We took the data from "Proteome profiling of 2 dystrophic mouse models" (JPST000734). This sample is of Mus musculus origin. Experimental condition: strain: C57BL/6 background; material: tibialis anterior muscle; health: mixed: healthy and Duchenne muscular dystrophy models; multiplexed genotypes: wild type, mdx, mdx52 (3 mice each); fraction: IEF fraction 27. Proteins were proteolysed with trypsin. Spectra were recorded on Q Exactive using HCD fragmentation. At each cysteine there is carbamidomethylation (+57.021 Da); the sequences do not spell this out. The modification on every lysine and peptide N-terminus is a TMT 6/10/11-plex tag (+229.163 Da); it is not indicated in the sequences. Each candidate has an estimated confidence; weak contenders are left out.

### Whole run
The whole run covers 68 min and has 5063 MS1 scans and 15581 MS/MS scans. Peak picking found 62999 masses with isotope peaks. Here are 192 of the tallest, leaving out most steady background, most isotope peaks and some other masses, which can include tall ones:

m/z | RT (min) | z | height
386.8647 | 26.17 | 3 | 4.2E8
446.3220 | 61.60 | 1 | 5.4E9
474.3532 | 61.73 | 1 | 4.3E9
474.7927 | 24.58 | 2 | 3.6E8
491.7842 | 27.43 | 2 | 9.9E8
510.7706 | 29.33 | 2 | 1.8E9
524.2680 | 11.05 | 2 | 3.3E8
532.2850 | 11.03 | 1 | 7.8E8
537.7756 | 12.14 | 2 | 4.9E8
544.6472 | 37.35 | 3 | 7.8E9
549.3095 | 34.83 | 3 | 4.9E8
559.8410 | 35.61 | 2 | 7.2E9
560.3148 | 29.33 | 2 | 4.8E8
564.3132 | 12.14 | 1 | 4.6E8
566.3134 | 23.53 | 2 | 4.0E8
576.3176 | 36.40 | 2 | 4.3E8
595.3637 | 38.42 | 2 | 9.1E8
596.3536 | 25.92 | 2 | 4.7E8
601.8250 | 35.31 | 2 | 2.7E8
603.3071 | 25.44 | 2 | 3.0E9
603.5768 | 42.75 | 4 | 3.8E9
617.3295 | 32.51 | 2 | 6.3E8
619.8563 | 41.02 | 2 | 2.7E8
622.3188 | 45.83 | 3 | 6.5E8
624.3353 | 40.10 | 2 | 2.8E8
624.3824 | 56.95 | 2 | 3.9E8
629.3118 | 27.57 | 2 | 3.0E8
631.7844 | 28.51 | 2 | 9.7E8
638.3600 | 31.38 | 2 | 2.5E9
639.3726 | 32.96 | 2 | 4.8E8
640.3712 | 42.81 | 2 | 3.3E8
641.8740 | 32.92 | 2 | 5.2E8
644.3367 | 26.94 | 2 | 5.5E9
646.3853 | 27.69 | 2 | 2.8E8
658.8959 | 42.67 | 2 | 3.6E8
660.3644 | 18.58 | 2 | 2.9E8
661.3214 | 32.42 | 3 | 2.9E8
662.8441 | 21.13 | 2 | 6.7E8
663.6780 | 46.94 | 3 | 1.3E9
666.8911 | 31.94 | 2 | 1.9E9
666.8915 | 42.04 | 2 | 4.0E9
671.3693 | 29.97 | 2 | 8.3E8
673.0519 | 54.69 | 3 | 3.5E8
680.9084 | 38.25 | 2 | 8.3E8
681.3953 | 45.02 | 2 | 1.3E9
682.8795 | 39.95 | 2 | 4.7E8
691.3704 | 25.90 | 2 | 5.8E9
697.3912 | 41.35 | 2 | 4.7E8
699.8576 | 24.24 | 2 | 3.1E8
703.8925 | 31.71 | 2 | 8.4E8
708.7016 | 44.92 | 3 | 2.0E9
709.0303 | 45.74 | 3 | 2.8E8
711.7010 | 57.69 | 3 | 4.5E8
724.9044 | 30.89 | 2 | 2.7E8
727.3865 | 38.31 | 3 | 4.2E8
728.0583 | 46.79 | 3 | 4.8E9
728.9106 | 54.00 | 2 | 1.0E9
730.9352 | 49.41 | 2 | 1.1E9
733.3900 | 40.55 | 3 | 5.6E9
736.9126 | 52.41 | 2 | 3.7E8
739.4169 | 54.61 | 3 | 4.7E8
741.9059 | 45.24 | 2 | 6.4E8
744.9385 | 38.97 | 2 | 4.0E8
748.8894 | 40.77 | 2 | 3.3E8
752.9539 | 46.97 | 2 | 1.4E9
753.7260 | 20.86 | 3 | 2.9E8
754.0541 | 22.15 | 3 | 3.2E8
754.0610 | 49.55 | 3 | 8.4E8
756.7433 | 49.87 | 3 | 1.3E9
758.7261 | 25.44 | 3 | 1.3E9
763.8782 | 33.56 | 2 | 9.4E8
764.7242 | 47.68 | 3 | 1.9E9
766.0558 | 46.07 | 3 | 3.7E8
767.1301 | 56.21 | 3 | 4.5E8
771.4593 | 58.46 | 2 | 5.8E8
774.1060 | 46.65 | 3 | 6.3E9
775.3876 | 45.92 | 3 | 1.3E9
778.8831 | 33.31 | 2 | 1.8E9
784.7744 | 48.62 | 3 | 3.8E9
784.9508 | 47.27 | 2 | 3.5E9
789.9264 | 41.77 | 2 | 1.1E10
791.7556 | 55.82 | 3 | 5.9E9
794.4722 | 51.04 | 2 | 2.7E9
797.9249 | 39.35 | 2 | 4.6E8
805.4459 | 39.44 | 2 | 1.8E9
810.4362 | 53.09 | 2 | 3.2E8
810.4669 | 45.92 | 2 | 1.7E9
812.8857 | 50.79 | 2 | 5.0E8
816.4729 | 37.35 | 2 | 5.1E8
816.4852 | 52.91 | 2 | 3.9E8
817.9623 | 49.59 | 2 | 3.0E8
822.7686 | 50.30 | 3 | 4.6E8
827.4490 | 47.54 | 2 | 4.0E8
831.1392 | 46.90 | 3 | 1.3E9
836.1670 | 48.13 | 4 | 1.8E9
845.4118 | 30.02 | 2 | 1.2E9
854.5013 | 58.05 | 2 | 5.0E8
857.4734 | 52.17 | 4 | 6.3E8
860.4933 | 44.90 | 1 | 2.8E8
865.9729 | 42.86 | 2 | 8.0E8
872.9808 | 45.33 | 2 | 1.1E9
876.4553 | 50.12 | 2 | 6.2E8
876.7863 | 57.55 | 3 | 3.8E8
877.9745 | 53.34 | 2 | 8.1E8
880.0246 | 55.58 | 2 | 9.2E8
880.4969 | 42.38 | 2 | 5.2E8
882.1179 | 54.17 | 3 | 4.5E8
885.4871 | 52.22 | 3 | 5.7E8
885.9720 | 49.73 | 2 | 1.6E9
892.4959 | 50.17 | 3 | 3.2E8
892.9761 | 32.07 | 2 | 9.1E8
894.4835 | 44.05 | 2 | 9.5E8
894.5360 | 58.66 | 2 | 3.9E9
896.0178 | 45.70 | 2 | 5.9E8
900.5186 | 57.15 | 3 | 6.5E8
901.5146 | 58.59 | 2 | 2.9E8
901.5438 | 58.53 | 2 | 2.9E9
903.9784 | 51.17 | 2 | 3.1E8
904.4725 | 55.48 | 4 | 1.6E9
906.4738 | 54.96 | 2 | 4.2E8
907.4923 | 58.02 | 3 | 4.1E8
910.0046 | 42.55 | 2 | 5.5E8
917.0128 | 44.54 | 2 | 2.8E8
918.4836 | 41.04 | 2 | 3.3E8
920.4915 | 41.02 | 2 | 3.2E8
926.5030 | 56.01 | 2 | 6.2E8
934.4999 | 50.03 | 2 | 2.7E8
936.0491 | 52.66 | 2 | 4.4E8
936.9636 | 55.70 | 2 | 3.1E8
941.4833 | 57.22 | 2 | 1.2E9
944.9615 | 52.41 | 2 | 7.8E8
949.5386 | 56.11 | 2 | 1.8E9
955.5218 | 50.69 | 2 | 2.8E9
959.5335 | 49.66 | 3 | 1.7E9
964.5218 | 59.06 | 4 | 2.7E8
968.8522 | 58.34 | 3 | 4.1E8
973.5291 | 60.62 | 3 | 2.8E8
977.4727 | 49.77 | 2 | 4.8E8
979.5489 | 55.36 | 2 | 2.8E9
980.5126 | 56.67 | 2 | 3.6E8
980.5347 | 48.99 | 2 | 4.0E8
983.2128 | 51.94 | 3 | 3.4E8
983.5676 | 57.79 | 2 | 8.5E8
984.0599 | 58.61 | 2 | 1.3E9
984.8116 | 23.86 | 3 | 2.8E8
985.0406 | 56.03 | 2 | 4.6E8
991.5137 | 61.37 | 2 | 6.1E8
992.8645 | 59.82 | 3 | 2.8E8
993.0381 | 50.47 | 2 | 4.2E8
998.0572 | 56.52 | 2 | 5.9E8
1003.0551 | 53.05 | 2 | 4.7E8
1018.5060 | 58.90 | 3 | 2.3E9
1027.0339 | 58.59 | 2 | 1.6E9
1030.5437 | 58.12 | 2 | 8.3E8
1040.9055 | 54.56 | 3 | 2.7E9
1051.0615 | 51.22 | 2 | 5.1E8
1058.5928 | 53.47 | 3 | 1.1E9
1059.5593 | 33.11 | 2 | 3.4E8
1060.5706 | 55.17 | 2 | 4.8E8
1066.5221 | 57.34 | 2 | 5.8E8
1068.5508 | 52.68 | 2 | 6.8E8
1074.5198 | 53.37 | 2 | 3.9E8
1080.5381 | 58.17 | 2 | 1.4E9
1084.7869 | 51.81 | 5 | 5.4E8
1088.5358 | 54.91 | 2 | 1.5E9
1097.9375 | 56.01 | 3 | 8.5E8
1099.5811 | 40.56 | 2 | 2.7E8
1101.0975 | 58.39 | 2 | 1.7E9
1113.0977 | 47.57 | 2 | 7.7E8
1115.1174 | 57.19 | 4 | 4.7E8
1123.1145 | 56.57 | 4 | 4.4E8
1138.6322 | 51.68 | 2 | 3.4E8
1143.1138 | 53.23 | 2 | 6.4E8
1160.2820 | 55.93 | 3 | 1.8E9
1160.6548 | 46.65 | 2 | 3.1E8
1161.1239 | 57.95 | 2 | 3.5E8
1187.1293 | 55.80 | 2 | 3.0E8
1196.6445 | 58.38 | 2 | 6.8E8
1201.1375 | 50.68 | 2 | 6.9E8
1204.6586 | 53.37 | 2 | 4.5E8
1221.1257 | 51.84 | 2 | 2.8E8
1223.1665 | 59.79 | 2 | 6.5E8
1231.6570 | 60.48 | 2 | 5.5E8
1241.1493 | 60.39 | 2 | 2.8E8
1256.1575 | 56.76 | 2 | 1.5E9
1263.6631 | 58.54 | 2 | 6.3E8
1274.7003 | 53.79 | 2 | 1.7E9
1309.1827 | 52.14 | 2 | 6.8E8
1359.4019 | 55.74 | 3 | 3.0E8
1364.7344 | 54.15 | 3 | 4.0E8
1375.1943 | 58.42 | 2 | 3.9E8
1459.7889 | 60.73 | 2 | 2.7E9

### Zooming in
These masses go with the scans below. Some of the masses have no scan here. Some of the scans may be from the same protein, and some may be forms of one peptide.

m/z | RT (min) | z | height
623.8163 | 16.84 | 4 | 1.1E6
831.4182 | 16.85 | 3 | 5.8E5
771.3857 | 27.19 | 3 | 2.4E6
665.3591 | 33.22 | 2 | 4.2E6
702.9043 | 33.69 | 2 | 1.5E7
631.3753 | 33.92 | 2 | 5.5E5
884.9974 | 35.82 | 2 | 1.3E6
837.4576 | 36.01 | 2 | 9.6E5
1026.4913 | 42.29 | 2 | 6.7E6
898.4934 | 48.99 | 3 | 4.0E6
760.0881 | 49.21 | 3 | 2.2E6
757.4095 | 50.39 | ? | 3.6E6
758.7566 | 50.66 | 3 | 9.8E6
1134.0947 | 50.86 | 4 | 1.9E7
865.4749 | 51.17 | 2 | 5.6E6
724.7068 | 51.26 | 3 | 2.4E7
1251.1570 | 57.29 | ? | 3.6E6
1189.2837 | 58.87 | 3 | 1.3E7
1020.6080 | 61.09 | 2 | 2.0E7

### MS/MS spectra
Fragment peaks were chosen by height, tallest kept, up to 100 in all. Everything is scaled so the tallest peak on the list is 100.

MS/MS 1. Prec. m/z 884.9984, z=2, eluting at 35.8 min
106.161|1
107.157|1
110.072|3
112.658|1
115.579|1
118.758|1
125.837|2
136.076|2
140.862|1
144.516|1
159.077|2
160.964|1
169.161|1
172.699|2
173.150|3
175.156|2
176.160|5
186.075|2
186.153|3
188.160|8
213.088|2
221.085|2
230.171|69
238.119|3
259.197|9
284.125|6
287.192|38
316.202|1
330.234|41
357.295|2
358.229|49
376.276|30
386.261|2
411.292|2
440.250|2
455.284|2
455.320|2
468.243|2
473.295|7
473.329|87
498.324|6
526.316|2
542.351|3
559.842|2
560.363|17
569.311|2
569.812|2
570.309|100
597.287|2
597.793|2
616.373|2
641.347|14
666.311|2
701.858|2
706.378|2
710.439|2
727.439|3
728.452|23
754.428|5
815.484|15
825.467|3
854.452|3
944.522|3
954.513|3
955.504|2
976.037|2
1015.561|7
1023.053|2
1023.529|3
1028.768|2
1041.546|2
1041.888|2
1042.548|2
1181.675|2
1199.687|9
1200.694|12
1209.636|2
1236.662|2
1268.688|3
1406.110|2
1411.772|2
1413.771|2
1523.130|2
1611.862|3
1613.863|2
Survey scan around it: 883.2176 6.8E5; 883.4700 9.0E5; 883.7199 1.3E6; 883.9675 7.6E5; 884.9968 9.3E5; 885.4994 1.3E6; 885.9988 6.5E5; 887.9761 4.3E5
Proposed sequence: GAPN(+0.98)ALAESPASPK
How sure: 99%
Assignments: {"int. AS": 159.077, "int. PN(+0.98)": 213.088, "whole tag": 230.171, "a1": 259.197, "int. APN(+0.98)": 284.125, "b1": 287.192, "a2": 330.234, "b2": 358.229, "y1": 376.276, "b3": 455.284, "y2-H2O": 455.320, "int. PN(+0.98)ALA": 468.243, "y2": 473.329, "y3-H2O": 542.351, "y3": 560.363, "b4": 570.309, "int. PN(+0.98)ALAE": 597.287, "b5": 641.347, "y5-H2O": 710.439, "y5": 728.452, "b6": 754.428, "y6": 815.484, "b7": 825.467, "y7": 944.522, "b8": 954.513, "y8": 1015.561, "b9-H2O": 1023.529, "b9": 1041.546, "b9 13C": 1042.548, "y10-H2O": 1181.675, "y10": 1199.687, "y10 13C": 1200.694, "b11": 1209.636, "y12": 1411.772}

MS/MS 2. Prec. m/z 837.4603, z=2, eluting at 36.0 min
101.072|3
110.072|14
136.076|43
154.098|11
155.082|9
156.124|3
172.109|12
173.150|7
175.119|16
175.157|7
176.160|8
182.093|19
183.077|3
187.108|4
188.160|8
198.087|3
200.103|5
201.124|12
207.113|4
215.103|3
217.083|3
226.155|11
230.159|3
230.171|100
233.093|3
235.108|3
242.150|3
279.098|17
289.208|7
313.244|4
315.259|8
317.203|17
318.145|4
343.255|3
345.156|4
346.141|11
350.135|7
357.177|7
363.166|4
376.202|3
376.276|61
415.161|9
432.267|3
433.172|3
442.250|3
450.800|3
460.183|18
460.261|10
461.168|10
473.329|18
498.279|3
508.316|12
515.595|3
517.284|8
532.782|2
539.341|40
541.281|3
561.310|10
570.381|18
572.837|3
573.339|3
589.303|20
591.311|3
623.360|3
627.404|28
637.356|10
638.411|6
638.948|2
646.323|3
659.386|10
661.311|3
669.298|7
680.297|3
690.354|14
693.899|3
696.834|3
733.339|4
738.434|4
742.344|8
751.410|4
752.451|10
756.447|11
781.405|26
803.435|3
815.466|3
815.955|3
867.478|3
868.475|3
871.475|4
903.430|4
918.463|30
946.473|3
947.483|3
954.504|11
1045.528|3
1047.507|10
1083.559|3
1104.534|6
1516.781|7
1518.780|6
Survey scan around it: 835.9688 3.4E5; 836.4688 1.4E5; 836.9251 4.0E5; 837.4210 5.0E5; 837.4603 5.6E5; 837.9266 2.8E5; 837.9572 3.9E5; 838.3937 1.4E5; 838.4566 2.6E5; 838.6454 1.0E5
Proposed sequence: SE(+14.02)ETLDEGPPK
How sure: 90%
Assignments: {"whole tag": 230.171, "a1": 289.208, "b1": 317.203, "y1": 376.276, "a2": 432.267, "b2-H2O": 442.250, "b2": 460.261, "y2": 473.329, "a3": 561.310, "y3": 570.381, "b3": 589.303, "y4": 627.404, "b4": 690.354, "y5-H2O": 738.434, "y5": 756.447, "b5": 803.435, "y6": 871.475, "b6": 918.463, "b7": 1047.507, "b8": 1104.534}

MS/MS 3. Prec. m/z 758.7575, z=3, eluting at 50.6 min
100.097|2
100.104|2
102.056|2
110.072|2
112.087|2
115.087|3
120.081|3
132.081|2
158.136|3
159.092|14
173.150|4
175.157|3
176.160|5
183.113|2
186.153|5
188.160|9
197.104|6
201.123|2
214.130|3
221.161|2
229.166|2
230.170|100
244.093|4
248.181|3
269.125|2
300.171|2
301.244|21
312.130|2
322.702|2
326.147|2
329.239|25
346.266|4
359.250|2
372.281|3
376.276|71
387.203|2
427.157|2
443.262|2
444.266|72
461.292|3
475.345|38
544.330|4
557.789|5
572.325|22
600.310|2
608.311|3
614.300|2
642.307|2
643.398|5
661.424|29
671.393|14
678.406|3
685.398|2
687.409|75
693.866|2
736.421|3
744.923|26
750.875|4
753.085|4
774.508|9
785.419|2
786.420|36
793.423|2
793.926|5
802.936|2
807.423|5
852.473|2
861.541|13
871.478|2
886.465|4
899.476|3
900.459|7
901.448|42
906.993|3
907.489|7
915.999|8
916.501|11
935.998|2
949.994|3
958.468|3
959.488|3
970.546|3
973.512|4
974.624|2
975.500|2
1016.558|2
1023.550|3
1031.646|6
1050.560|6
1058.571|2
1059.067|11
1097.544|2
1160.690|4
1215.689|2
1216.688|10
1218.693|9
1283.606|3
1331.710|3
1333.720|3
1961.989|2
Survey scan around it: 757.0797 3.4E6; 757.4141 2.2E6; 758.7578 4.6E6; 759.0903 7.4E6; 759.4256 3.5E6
Proposed sequence: VDQVDDGREGLSLWVK
How sure: 99%
Assignments: {"imm. E": 102.056, "imm. R-NH3": 112.087, "imm. W": 159.092, "int. LS-H2O": 183.113, "int. LS": 201.123, "int. GR": 214.130, "whole tag": 230.170, "int. DQ": 244.093, "int. LW": 300.171, "a1": 301.244, "y3-NH3^2": 322.702, "b1": 329.239, "y1-NH3": 359.250, "y1": 376.276, "int. SLW": 387.203, "b2": 444.266, "y2": 475.345, "a3": 544.330, "b8^2": 557.789, "b3": 572.325, "b10-NH3^2": 642.307, "a4": 643.398, "y3": 661.424, "b4": 671.393, "y10-H2O^2": 678.406, "y10^2": 687.409, "y11^2": 744.923, "b12^2": 750.875, "parent-NH3^3": 753.085, "y4": 774.508, "b5": 786.420, "y12-H2O^2": 793.423, "y12-NH3^2": 793.926, "b13^2": 807.423, "y5": 861.541, "b14^2": 900.459, "b6": 901.448, "y14-H2O^2": 906.993, "y14-NH3^2": 907.489, "y14^2": 915.999, "y14^2 13C": 916.501, "b15^2": 949.994, "b7": 958.468, "y15^2": 973.512, "y6": 974.624, "y7": 1031.646, "b8-NH3": 1097.544, "y8": 1160.690, "b10-NH3": 1283.606}

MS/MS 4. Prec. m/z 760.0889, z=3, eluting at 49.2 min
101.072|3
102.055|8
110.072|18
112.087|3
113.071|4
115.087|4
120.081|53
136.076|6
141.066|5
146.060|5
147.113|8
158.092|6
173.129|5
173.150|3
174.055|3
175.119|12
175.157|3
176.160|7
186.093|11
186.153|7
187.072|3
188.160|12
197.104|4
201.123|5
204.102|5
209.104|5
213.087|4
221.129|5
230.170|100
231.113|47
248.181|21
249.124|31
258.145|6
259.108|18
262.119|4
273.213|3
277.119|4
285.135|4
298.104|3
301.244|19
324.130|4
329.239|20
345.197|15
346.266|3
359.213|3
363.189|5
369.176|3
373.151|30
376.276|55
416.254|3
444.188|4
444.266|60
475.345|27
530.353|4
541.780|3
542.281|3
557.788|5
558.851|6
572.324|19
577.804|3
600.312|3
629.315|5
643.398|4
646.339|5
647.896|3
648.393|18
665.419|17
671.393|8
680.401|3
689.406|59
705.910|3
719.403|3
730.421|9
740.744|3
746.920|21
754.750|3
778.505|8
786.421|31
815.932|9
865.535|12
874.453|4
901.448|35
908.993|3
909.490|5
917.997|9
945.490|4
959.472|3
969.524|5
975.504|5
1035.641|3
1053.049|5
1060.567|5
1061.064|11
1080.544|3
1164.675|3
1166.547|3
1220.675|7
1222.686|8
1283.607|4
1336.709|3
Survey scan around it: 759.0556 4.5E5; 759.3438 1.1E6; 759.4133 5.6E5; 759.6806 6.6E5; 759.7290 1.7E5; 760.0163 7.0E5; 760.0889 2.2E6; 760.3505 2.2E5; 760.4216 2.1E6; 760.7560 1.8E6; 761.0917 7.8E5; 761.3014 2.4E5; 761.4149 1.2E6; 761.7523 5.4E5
Relative to scan 3, the neutral mass is about 3.99 Da heavier. Recurring here: scan 3's b2, b3, b4, b5, b6, b8^2, y1 and y2. Moved by the same mass: scan 3's y3 to 665.419, y4 to 778.505, y5 to 865.535, y7 to 1035.641, y8 to 1164.675.
Proposed sequence: VDQVDDGREGLSLW(+3.99)VK
How sure: 90%
Assignments: {"imm. Q": 101.072, "imm. E": 102.055, "imm. R-NH3": 112.087, "int. LS-CO": 173.129, "int. EG": 187.072, "int. LS": 201.123, "whole tag": 230.170, "int. GLS": 258.145, "a1": 301.244, "b1": 329.239, "y1": 376.276, "b2": 444.266, "y2": 475.345, "b8^2": 557.788, "b3": 572.324, "a4": 643.398, "y3-NH3": 648.393, "y3": 665.419, "b4": 671.393, "y10-H2O^2": 680.401, "y10^2": 689.406, "y11^2": 746.920, "y4": 778.505, "b5": 786.421, "y5": 865.535, "b6": 901.448, "y14-H2O^2": 908.993, "y14-NH3^2": 909.490, "y14^2": 917.997, "y15^2": 975.504, "y7": 1035.641, "y8": 1164.675, "b10-NH3": 1283.607}

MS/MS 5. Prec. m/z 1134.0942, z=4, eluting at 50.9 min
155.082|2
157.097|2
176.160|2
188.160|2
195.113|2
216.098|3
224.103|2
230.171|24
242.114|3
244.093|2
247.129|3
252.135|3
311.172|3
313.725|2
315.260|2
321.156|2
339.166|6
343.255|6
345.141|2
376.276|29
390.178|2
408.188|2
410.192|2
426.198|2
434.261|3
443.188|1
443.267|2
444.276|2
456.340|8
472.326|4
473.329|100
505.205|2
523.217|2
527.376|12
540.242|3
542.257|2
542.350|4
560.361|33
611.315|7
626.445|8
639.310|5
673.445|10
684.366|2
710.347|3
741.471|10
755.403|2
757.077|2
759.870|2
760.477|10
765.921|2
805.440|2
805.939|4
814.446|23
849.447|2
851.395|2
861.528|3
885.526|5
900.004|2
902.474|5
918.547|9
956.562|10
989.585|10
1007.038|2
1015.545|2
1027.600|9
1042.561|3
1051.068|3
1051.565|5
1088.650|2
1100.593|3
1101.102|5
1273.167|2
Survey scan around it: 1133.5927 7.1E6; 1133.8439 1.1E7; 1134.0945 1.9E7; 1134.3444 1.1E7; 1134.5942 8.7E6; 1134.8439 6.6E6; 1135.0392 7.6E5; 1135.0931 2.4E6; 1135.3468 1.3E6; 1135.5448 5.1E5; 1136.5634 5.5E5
Proposed sequence: LLAVDSGAAPSDDKGSSAVTNELCSPPGSSNVAGTSLSPK as its M+2 isotope
How sure: 95%
Other contenders: LLAVDSGAAPSDDKGSSAVTN(+0.98)ELCSPPGSSNVAGTSLSPK as its M+1 isotope [5%]
The 1 Da shift has two readings: isotope or deamidation.
Assignments under the best match: {"int. PG": 155.082, "int. PP": 195.113, "int. TN": 216.098, "int. PGS-H2O": 224.103, "whole tag": 230.171, "int. PGS": 242.114, "int. NE": 244.093, "int. PPG": 252.135, "a1": 315.260, "int. SPPG": 339.166, "b1": 343.255, "int. TNE": 345.141, "y1": 376.276, "int. PPGSS": 426.198, "int. PGSSN": 443.188, "b2": 456.340, "y2": 473.329, "b3": 527.376, "int. PPGSSN": 540.242, "int. PGSSNV": 542.257, "y3-H2O": 542.350, "y3": 560.361, "b4": 626.445, "y4": 673.445, "b5": 741.471, "y5": 760.477, "y14^2": 765.921, "y15-H2O^2": 805.440, "y15-NH3^2": 805.939, "y15^2": 814.446, "y16-NH3^2": 849.447, "y6": 861.528, "b7": 885.526, "b14^2": 900.004, "y7": 918.547, "b8": 956.562, "y8": 989.585, "b17-NH3^2": 1007.038, "b17^2": 1015.545, "b9": 1027.600, "b18^2": 1051.068, "b18^2 13C": 1051.565, "y9": 1088.650, "b19^2": 1100.593, "b19^2 13C": 1101.102}

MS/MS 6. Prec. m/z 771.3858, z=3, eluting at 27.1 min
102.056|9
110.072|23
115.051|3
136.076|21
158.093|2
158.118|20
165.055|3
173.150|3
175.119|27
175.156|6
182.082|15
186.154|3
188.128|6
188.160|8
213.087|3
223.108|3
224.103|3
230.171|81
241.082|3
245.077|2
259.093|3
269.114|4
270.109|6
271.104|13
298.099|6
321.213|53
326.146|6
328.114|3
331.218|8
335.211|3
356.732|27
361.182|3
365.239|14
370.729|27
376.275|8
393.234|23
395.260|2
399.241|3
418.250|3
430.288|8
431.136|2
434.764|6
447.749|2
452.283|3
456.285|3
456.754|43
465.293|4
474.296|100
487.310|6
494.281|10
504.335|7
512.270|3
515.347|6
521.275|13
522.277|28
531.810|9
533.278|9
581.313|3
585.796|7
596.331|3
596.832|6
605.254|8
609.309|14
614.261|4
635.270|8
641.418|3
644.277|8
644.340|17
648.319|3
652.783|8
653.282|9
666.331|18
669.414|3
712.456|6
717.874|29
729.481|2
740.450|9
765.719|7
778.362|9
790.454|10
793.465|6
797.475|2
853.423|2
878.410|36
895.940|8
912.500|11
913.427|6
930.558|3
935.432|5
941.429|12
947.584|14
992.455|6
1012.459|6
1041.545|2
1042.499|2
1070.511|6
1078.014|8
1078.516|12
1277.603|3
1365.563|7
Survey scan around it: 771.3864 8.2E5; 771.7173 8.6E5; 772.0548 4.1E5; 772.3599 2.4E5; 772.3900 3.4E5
Proposed sequence: YESGPDGGEEDGTGSLKR
How sure: 99%
Assignments: {"imm. E": 102.056, "imm. Y": 136.076, "y1-NH3": 158.093, "y1": 175.119, "whole tag": 230.171, "int. GPD": 270.109, "a1": 365.239, "b1": 393.234, "y5^2": 395.260, "y7-H2O^2": 465.293, "y7^2": 474.296, "a2": 494.281, "y2-NH3": 515.347, "b2": 522.277, "y8^2": 531.810, "a3": 581.313, "y9^2": 596.331, "b3": 609.309, "b4-H2O": 648.319, "b4": 666.331, "y12^2": 717.874, "b6": 878.410, "y16^2": 895.940, "y7-NH3": 930.558, "b7": 935.432, "y7": 947.584, "b8": 992.455, "b11": 1365.563}

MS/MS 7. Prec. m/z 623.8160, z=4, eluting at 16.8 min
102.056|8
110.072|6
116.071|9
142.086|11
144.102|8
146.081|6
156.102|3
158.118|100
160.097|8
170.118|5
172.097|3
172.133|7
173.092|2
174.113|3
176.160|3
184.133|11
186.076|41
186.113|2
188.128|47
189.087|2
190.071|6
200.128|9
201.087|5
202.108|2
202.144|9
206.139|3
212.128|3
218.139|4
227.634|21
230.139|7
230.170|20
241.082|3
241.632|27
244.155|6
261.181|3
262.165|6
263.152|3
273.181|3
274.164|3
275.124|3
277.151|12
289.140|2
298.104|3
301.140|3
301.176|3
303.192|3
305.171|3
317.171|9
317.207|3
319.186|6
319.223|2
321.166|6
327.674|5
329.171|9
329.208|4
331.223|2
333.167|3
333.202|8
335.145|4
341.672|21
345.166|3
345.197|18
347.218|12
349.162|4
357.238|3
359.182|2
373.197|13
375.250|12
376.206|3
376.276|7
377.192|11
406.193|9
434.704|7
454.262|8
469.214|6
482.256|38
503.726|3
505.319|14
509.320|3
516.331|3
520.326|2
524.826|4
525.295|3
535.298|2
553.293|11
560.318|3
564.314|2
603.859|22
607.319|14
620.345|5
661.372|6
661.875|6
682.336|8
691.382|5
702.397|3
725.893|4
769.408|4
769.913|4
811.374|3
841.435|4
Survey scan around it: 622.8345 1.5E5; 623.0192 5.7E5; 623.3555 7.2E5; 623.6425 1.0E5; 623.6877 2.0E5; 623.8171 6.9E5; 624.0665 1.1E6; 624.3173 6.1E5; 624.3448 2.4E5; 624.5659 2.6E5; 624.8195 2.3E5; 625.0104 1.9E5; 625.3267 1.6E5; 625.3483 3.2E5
Proposed sequence: DHAEEGSSEDGTKADEK
How sure: 99%
Assignments: {"imm. E": 102.056, "imm. H": 110.072, "whole tag": 230.170, "b2^2": 241.632, "y2-H2O^2": 244.155, "b3^2": 277.151, "b4^2": 341.672, "b1": 345.197, "y1": 376.276, "b5^2": 406.193, "b6^2": 434.704, "a2": 454.262, "b7-H2O^2": 469.214, "b2": 482.256, "y2": 505.319, "int. GTK": 516.331, "y5^2": 524.826, "a3": 525.295, "b3": 553.293, "y7^2": 603.859, "y3": 620.345, "y8^2": 661.372, "y8^2 13C": 661.875, "b4": 682.336, "y4": 691.382, "y9^2": 725.893, "y10^2": 769.408, "y10^2 13C": 769.913, "b5": 811.374, "y12^2": 841.435}

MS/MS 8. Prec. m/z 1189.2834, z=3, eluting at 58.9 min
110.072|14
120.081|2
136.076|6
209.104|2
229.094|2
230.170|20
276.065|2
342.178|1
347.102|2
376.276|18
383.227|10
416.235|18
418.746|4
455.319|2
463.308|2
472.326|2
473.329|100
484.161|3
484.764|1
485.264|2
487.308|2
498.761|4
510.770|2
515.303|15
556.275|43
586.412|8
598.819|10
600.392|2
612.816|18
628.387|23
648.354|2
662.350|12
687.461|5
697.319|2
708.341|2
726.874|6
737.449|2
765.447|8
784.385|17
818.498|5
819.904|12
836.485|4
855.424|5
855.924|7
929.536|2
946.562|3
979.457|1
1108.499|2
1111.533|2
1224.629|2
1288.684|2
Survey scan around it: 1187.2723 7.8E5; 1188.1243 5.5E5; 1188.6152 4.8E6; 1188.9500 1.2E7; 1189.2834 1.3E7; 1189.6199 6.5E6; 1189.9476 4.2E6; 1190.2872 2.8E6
Proposed sequence: ADVIHACDIVEDAAIAYGYNNIQMTLPK as its M+2 isotope
How sure: 95%
Assignments: {"imm. H": 110.072, "imm. Y": 136.076, "int. HA": 209.104, "int. NN": 229.094, "whole tag": 230.170, "int. CD": 276.065, "int. NNI": 342.178, "int. ACD": 347.102, "y1": 376.276, "b5^2": 383.227, "b2": 416.235, "b6^2": 418.746, "y2-H2O": 455.319, "y2": 473.329, "int. HACD": 484.161, "a3": 487.308, "b7^2": 498.761, "b3": 515.303, "b8^2": 556.275, "y3": 586.412, "a4": 600.392, "b9^2": 612.816, "b4": 628.387, "b10^2": 662.350, "y4": 687.461, "b11^2": 726.874, "a5": 737.449, "b5": 765.447, "b12^2": 784.385, "y5": 818.498, "b13^2": 819.904, "b6": 836.485, "b14^2": 855.424, "b14^2 13C": 855.924, "y6-NH3": 929.536, "y6": 946.562, "b8": 1111.533, "b9": 1224.629}

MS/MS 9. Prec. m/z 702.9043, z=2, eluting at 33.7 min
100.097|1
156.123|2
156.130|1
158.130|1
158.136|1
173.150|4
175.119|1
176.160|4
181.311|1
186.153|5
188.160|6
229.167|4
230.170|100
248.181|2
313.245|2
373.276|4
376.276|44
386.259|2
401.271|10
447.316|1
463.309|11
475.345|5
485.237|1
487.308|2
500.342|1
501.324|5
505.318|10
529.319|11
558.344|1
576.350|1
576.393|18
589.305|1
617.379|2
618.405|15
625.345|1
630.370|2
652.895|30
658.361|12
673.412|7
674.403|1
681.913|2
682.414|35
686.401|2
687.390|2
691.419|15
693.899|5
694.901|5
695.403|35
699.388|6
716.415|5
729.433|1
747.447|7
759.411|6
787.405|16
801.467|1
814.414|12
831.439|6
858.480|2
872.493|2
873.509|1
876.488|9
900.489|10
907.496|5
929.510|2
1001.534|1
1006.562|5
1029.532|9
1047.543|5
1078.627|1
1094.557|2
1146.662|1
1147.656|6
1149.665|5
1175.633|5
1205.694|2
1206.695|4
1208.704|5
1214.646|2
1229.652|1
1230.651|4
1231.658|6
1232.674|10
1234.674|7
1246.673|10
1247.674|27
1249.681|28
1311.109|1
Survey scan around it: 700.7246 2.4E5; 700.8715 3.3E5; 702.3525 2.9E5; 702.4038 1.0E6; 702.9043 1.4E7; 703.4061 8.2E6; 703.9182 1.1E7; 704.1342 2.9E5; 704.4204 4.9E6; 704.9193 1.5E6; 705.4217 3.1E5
Proposed sequence: AVEEELEK
How sure: 98%
Assignments: {"whole tag": 230.170, "y1": 376.276, "y2-H2O": 487.308, "a3": 501.324, "y2": 505.318, "b3": 529.319, "y3": 618.405, "a4": 630.370, "b4": 658.361, "parent-H2O^2": 693.899, "y4-H2O": 729.433, "y4": 747.447, "a5": 759.411, "b5": 787.405, "y5-H2O": 858.480, "a6": 872.493, "y5": 876.488, "b6": 900.489, "a7": 1001.534, "b7": 1029.532}

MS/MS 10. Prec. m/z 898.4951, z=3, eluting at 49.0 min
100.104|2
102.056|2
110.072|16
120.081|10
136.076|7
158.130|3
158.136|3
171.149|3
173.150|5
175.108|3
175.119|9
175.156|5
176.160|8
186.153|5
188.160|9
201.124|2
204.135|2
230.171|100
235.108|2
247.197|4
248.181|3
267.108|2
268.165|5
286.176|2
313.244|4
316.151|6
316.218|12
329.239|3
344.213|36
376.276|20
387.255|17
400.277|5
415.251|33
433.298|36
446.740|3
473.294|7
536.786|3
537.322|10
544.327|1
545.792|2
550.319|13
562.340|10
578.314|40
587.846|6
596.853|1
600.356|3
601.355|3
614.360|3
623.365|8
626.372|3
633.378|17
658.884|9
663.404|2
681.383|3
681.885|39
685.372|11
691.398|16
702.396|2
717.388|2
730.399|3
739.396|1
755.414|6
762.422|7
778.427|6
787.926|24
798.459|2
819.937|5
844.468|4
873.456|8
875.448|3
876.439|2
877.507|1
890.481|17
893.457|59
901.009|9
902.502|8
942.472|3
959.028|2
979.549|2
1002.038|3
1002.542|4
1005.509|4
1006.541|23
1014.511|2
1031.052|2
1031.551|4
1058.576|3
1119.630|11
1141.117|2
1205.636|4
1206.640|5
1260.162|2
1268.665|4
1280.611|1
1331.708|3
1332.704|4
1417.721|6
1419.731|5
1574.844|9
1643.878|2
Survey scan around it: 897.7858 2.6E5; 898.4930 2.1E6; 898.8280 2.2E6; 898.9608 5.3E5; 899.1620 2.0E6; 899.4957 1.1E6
Proposed sequence: NAYLSDLLPDKDQEAEGK
How sure: 99%
Assignments: {"imm. E": 102.056, "imm. Y": 136.076, "int. LS": 201.124, "whole tag": 230.171, "int. AY": 235.108, "int. LSD": 316.151, "a1": 316.218, "b1": 344.213, "y1": 376.276, "a2": 387.255, "b2": 415.251, "y2": 433.298, "int. DK": 473.294, "y3-H2O": 544.327, "a3": 550.319, "y3": 562.340, "b3": 578.314, "int. KDQ": 601.355, "y4": 633.378, "a4": 663.404, "y8^2": 681.885, "int. PDKD": 685.372, "b4": 691.398, "y9-H2O^2": 730.399, "y9^2": 739.396, "y5": 762.422, "b5": 778.427, "y10^2": 787.926, "y11^2": 844.468, "y6-NH3": 873.456, "b6-H2O": 875.448, "y6": 890.481, "b6": 893.457, "y12^2": 901.009, "b12^2": 902.502, "int. PDKDQE": 942.472, "y14^2": 1002.038, "y14^2 13C": 1002.542, "y7": 1005.509, "b7": 1006.541, "b14^2": 1031.052, "b14^2 13C": 1031.551, "y15^2": 1058.576, "b8": 1119.630, "b10": 1331.708, "b10 13C": 1332.704, "y10": 1574.844}

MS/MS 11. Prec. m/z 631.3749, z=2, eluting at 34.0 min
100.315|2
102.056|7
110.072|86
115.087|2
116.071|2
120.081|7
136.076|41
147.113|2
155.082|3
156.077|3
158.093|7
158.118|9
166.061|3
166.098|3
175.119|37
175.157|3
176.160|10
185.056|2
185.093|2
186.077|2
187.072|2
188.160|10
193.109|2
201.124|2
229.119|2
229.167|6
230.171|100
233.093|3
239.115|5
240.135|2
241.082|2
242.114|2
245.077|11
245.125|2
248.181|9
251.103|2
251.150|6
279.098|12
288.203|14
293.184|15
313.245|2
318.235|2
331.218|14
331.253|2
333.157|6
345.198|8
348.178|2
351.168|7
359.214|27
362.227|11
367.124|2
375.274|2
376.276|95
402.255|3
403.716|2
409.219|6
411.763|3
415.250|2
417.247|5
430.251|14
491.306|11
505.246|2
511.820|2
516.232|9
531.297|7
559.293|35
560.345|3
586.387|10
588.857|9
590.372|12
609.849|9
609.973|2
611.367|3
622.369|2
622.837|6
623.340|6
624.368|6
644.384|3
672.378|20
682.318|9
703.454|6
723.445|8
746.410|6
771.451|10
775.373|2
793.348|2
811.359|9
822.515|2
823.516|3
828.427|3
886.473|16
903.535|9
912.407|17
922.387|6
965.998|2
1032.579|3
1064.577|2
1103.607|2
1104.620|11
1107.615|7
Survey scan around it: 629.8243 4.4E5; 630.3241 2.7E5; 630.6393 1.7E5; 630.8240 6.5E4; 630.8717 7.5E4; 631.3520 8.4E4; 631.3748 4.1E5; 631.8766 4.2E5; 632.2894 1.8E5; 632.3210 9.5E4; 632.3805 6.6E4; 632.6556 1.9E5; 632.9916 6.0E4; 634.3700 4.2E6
Proposed sequence: EAELVDK
How sure: 99%
Assignments: {"imm. E": 102.056, "whole tag": 230.171, "a1": 331.218, "b1": 359.214, "y1": 376.276, "a2": 402.255, "b2": 430.251, "y2": 491.306, "a3": 531.297, "b3": 559.293, "y3": 590.372, "parent-H2O^2": 622.369, "a4": 644.384, "b4": 672.378, "y4": 703.454, "b5": 771.451, "b6": 886.473, "y6": 903.535}

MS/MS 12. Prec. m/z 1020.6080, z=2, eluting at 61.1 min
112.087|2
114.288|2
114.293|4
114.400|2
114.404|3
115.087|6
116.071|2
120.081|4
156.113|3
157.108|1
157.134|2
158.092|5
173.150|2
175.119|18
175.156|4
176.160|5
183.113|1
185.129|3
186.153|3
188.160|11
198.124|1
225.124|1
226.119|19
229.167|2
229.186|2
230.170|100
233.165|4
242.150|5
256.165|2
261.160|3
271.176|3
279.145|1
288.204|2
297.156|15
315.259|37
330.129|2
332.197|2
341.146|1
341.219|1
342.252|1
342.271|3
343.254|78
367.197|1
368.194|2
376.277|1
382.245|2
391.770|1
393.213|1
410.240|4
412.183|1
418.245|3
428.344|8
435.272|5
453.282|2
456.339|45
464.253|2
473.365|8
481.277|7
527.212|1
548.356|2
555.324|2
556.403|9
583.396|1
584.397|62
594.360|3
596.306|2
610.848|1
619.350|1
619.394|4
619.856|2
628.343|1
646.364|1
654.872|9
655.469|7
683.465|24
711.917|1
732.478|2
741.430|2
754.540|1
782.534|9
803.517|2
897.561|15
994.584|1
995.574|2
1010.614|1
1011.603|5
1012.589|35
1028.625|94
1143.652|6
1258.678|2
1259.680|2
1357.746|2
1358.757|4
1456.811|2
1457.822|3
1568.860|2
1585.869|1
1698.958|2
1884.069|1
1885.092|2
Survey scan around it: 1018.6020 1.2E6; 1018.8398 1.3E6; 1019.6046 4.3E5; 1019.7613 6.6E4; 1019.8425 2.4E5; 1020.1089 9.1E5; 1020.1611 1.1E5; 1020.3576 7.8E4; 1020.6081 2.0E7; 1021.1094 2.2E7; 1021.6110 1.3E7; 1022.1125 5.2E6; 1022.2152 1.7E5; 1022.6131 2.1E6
Proposed sequence: LLQVVDDPQALAIFLR
How sure: 99%
Assignments: {"imm. R-NH3": 112.087, "imm. F": 120.081, "y1-H2O": 157.108, "int. AL-CO": 157.134, "y1-NH3": 158.092, "y1": 175.119, "int. AL": 185.129, "int. PQ-CO": 198.124, "int. PQ": 226.119, "whole tag": 230.170, "int. IF-CO": 233.165, "int. LQ": 242.150, "int. ALA": 256.165, "int. IF": 261.160, "y2-NH3": 271.176, "y2": 288.204, "int. PQA": 297.156, "a1": 315.259, "int. VDD": 330.129, "int. AIF": 332.197, "int. DPQ": 341.146, "int. LQV": 341.219, "b1": 343.254, "int. PQAL": 410.240, "int. DPQA": 412.183, "y3-NH3": 418.245, "a2": 428.344, "y3": 435.272, "b2": 456.339, "int. PQALA": 481.277, "y4": 548.356, "a3": 556.403, "b3": 584.397, "int. PQALAI": 594.360, "y5": 619.394, "a4": 655.469, "b4": 683.465, "y6": 732.478, "a5": 754.540, "b5": 782.534, "y7": 803.517, "b6": 897.561, "b7-H2O": 994.584, "parent-H2O^2": 1011.603, "b7": 1012.589, "y9": 1028.625, "y10": 1143.652, "y11": 1258.678, "y11 13C": 1259.680, "y12": 1357.746, "y13": 1456.811, "y13 13C": 1457.822}

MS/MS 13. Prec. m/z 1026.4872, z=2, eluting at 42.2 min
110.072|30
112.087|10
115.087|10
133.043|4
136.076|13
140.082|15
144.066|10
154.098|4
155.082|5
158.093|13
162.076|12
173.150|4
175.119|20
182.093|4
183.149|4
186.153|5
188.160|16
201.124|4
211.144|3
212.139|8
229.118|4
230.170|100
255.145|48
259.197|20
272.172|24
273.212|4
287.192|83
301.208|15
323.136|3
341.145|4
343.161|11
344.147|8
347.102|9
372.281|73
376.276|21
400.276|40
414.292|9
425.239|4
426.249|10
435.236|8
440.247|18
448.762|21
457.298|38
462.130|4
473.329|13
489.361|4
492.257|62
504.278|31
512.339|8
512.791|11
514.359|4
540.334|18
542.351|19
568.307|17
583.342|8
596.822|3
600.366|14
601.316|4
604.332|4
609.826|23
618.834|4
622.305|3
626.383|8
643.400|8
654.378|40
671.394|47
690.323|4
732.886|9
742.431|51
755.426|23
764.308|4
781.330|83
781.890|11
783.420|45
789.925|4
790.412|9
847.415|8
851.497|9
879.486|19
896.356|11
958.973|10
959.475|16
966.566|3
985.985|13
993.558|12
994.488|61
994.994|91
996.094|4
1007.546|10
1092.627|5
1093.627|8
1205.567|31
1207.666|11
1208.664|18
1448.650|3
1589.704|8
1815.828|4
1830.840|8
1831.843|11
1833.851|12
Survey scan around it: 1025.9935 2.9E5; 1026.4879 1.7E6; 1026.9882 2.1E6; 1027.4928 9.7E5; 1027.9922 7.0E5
Proposed sequence: GIGM(+15.99)NEPLVDCEGYPR
How sure: 99%
Assignments: {"imm. R-NH3": 112.087, "imm. C(cam)": 133.043, "imm. Y": 136.076, "y1-NH3": 158.093, "y1": 175.119, "whole tag": 230.170, "y2-NH3": 255.145, "a1": 259.197, "y2": 272.172, "b1": 287.192, "int. NEP-H2O": 323.136, "int. NEP": 341.145, "int. CEG": 347.102, "a2": 372.281, "b2": 400.276, "int. PLVD": 425.239, "y3": 435.236, "b3": 457.298, "int. DCEG": 462.130, "y4": 492.257, "b4-CH4SO": 540.334, "b4": 604.332, "b5-CH4SO": 654.378, "y6-NH3": 764.308, "y6": 781.330, "b6-CH4SO": 783.420, "b6": 847.415, "y7": 896.356, "b8-CH4SO": 993.558, "parent-CH4SO^2": 994.488, "parent-CH4SO^2 13C": 994.994, "b9-CH4SO": 1092.627, "y10": 1205.567, "y12": 1448.650}

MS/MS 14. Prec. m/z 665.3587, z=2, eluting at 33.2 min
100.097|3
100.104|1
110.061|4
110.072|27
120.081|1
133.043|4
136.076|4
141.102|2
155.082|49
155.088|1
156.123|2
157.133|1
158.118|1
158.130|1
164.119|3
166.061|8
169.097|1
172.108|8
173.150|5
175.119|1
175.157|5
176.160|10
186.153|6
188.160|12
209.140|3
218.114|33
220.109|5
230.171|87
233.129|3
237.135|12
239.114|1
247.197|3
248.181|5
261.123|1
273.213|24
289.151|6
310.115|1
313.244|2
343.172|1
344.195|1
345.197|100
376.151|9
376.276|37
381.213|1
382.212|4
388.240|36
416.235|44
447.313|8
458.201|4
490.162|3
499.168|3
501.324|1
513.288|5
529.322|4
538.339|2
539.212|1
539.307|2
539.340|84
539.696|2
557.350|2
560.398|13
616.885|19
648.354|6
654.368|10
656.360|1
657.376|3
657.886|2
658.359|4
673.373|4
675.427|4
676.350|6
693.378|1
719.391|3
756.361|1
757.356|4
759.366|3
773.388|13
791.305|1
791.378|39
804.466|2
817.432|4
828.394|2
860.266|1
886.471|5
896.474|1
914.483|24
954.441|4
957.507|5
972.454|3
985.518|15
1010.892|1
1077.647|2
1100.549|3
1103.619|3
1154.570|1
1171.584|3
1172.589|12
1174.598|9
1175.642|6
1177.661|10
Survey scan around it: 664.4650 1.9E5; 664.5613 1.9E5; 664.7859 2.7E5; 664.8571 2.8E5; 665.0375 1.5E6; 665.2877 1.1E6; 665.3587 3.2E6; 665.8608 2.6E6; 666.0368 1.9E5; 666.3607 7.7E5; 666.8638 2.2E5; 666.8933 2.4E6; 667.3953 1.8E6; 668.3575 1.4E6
Proposed sequence: DAPYDYK
How sure: 99%
Assignments: {"imm. Y": 136.076, "int. AP-CO": 141.102, "int. AP": 169.097, "whole tag": 230.171, "int. PY-CO": 233.129, "int. PY": 261.123, "b1": 345.197, "int. PYD": 376.151, "y1": 376.276, "a2": 388.240, "b2": 416.235, "b3": 513.288, "int. PYDY": 539.212, "y2": 539.340, "a4": 648.354, "y3": 654.368, "parent-H2O^2": 656.360, "b4": 676.350, "b5": 791.378, "y4": 817.432, "y5-H2O": 896.474, "y5": 914.483, "b6": 954.441, "y6": 985.518}

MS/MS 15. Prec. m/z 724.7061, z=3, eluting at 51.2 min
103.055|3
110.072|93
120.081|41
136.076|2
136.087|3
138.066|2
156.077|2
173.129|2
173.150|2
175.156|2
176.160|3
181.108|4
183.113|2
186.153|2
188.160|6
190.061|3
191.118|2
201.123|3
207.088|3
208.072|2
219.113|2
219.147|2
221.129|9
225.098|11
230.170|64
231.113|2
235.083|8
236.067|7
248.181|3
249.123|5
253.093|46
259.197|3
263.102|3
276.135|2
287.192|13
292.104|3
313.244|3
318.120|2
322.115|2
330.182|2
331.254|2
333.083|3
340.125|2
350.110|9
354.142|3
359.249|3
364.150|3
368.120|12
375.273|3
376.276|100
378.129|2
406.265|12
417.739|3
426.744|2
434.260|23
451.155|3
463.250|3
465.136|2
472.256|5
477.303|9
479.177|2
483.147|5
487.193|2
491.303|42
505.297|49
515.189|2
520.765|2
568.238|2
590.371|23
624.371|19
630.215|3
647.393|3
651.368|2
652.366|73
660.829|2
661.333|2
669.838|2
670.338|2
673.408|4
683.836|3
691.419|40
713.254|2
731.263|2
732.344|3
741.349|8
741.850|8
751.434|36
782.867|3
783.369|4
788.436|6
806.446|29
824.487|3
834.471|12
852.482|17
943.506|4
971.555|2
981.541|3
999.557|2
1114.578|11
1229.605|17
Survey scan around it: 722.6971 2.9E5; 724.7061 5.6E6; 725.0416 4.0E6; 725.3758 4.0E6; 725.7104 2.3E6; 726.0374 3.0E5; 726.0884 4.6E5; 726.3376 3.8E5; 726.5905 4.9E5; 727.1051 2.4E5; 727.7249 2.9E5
Proposed sequence: GFAFVTFDDHDTVDK
How sure: 99%
Assignments: {"imm. H": 110.072, "imm. F": 120.081, "int. VT-CO": 173.129, "int. VT-H2O": 183.113, "int. FA-CO": 191.118, "int. VT": 201.123, "int. FA": 219.113, "int. TF-CO": 221.129, "int. DH-CO": 225.098, "whole tag": 230.170, "int. TF-H2O": 231.113, "int. TF": 249.123, "int. DH": 253.093, "a1": 259.197, "int. FD": 263.102, "b1": 287.192, "int. HDT": 354.142, "y1-NH3": 359.249, "int. TFD": 364.150, "int. DDH": 368.120, "y1": 376.276, "int. FDD": 378.129, "a2": 406.265, "b2": 434.260, "y6-H2O^2": 463.250, "y6^2": 472.256, "a3": 477.303, "int. TFDD": 479.177, "int. DDHD": 483.147, "y2": 491.303, "b3": 505.297, "int. FDDH": 515.189, "y7-H2O^2": 520.765, "y3": 590.371, "a4": 624.371, "b4": 652.366, "y4-H2O": 673.408, "b10^2": 683.836, "y4": 691.419, "b11-H2O^2": 732.344, "b11^2": 741.349, "b11^2 13C": 741.850, "b5": 751.434, "b12-H2O^2": 782.867, "b12-H2O^2 13C": 783.369, "y5-H2O": 788.436, "y5": 806.446, "a6": 824.487, "b6-H2O": 834.471, "b6": 852.482, "y6": 943.506, "a7": 971.555, "b7-H2O": 981.541, "b7": 999.557, "b8": 1114.578, "b9": 1229.605}

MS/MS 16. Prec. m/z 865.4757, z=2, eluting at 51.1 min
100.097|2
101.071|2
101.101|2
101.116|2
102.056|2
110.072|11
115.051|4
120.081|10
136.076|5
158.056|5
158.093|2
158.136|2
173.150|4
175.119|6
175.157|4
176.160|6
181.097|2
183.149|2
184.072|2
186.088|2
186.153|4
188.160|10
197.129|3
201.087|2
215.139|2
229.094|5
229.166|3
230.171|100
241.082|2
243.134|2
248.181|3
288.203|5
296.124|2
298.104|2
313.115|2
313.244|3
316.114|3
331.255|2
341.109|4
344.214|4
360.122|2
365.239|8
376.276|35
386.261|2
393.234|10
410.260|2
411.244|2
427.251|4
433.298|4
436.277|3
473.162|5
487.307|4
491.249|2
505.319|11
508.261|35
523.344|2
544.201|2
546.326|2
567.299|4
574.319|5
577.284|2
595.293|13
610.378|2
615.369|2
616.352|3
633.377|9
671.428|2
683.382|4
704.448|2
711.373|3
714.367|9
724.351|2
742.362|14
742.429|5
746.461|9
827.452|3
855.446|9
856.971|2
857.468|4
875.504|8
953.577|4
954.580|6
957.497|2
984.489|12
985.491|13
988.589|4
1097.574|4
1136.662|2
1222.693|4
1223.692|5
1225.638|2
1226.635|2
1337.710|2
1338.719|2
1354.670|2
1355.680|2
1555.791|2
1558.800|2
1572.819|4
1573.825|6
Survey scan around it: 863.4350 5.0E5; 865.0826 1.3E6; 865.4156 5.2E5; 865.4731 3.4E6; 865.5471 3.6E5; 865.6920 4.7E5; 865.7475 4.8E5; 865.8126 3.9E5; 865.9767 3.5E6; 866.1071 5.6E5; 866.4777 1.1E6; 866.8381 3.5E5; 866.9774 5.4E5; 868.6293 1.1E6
Proposed sequence: YDSFIELQEK
How sure: 99%
Assignments: {"imm. Q": 101.071, "imm. E": 102.056, "imm. F": 120.081, "imm. Y": 136.076, "whole tag": 230.171, "a1": 365.239, "y1": 376.276, "b1": 393.234, "y2-H2O": 487.307, "y2": 505.319, "b2": 508.261, "a3": 567.299, "b3-H2O": 577.284, "b3": 595.293, "y3-H2O": 615.369, "y3-NH3": 616.352, "y3": 633.377, "a4": 714.367, "b4-H2O": 724.351, "b4": 742.362, "y4": 746.461, "a5": 827.452, "b5": 855.446, "y5": 875.504, "b6": 984.489, "b6 13C": 985.491, "y6": 988.589, "b7": 1097.574, "y8": 1222.693, "y8 13C": 1223.692, "b8": 1225.638, "b8 13C": 1226.635, "y9": 1337.710, "y9 13C": 1338.719, "b9": 1354.670, "b9 13C": 1355.680}

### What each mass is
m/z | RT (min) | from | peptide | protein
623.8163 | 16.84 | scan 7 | DHAEEGSSEDGTKADEK | Gpatch8
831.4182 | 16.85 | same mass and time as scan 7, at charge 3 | DHAEEGSSEDGTKADEK | Gpatch8
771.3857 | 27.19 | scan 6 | YESGPDGGEEDGTGSLKR | Klc1
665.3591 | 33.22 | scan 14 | DAPYDYK | Stk10
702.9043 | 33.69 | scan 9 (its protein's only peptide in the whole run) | AVEEELEK | Sclt1 (rests on one peptide)
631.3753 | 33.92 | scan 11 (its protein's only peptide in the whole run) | EAELVDK | Ripk3 (rests on one peptide)
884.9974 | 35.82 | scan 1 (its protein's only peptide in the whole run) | GAPN(+0.98)ALAESPASPK | Naca (rests on one peptide)
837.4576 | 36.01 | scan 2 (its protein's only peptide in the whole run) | SE(+14.02)ETLDEGPPK | Fkbp3 (rests on one peptide)
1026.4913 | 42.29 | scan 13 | GIGM(+15.99)NEPLVDCEGYPR | Psmd9
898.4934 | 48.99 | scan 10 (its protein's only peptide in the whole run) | NAYLSDLLPDKDQEAEGK | Helb (rests on one peptide)
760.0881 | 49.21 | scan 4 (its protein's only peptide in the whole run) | VDQVDDGREGLSLW(+3.99)VK | Sun1 (rests on one peptide)
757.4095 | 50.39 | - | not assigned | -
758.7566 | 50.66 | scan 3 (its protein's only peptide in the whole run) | VDQVDDGREGLSLWVK | Sun1 (rests on one peptide)
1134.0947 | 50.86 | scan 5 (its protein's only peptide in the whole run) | LLAVDSGAAPSDDKGSSAVTNELCSPPGSSNVAGTSLSPK as its M+2 isotope | Naca (rests on one peptide)
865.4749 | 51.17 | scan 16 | YDSFIELQEK | Farsb
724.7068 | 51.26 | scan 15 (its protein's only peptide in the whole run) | GFAFVTFDDHDTVDK | Hnrnpa3 (rests on one peptide)
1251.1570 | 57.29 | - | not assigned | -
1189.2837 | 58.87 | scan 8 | ADVIHACDIVEDAAIAYGYNNIQMTLPK as its M+2 isotope | Farsb
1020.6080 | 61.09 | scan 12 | LLQVVDDPQALAIFLR | Grwd1

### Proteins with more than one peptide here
- Scans 1 and 5: 2 peptides of Nascent polypeptide-associated complex subunit alpha, muscle-specific form (Naca, P70670). These scans cover residues 331-370 and 1274-1287 of its 2187 residues.
- Scans 8 and 16: 2 peptides of Phenylalanine--tRNA ligase beta subunit (Farsb, Q9WUA2). These scans cover residues 136-145 and 356-383 of its 589 residues.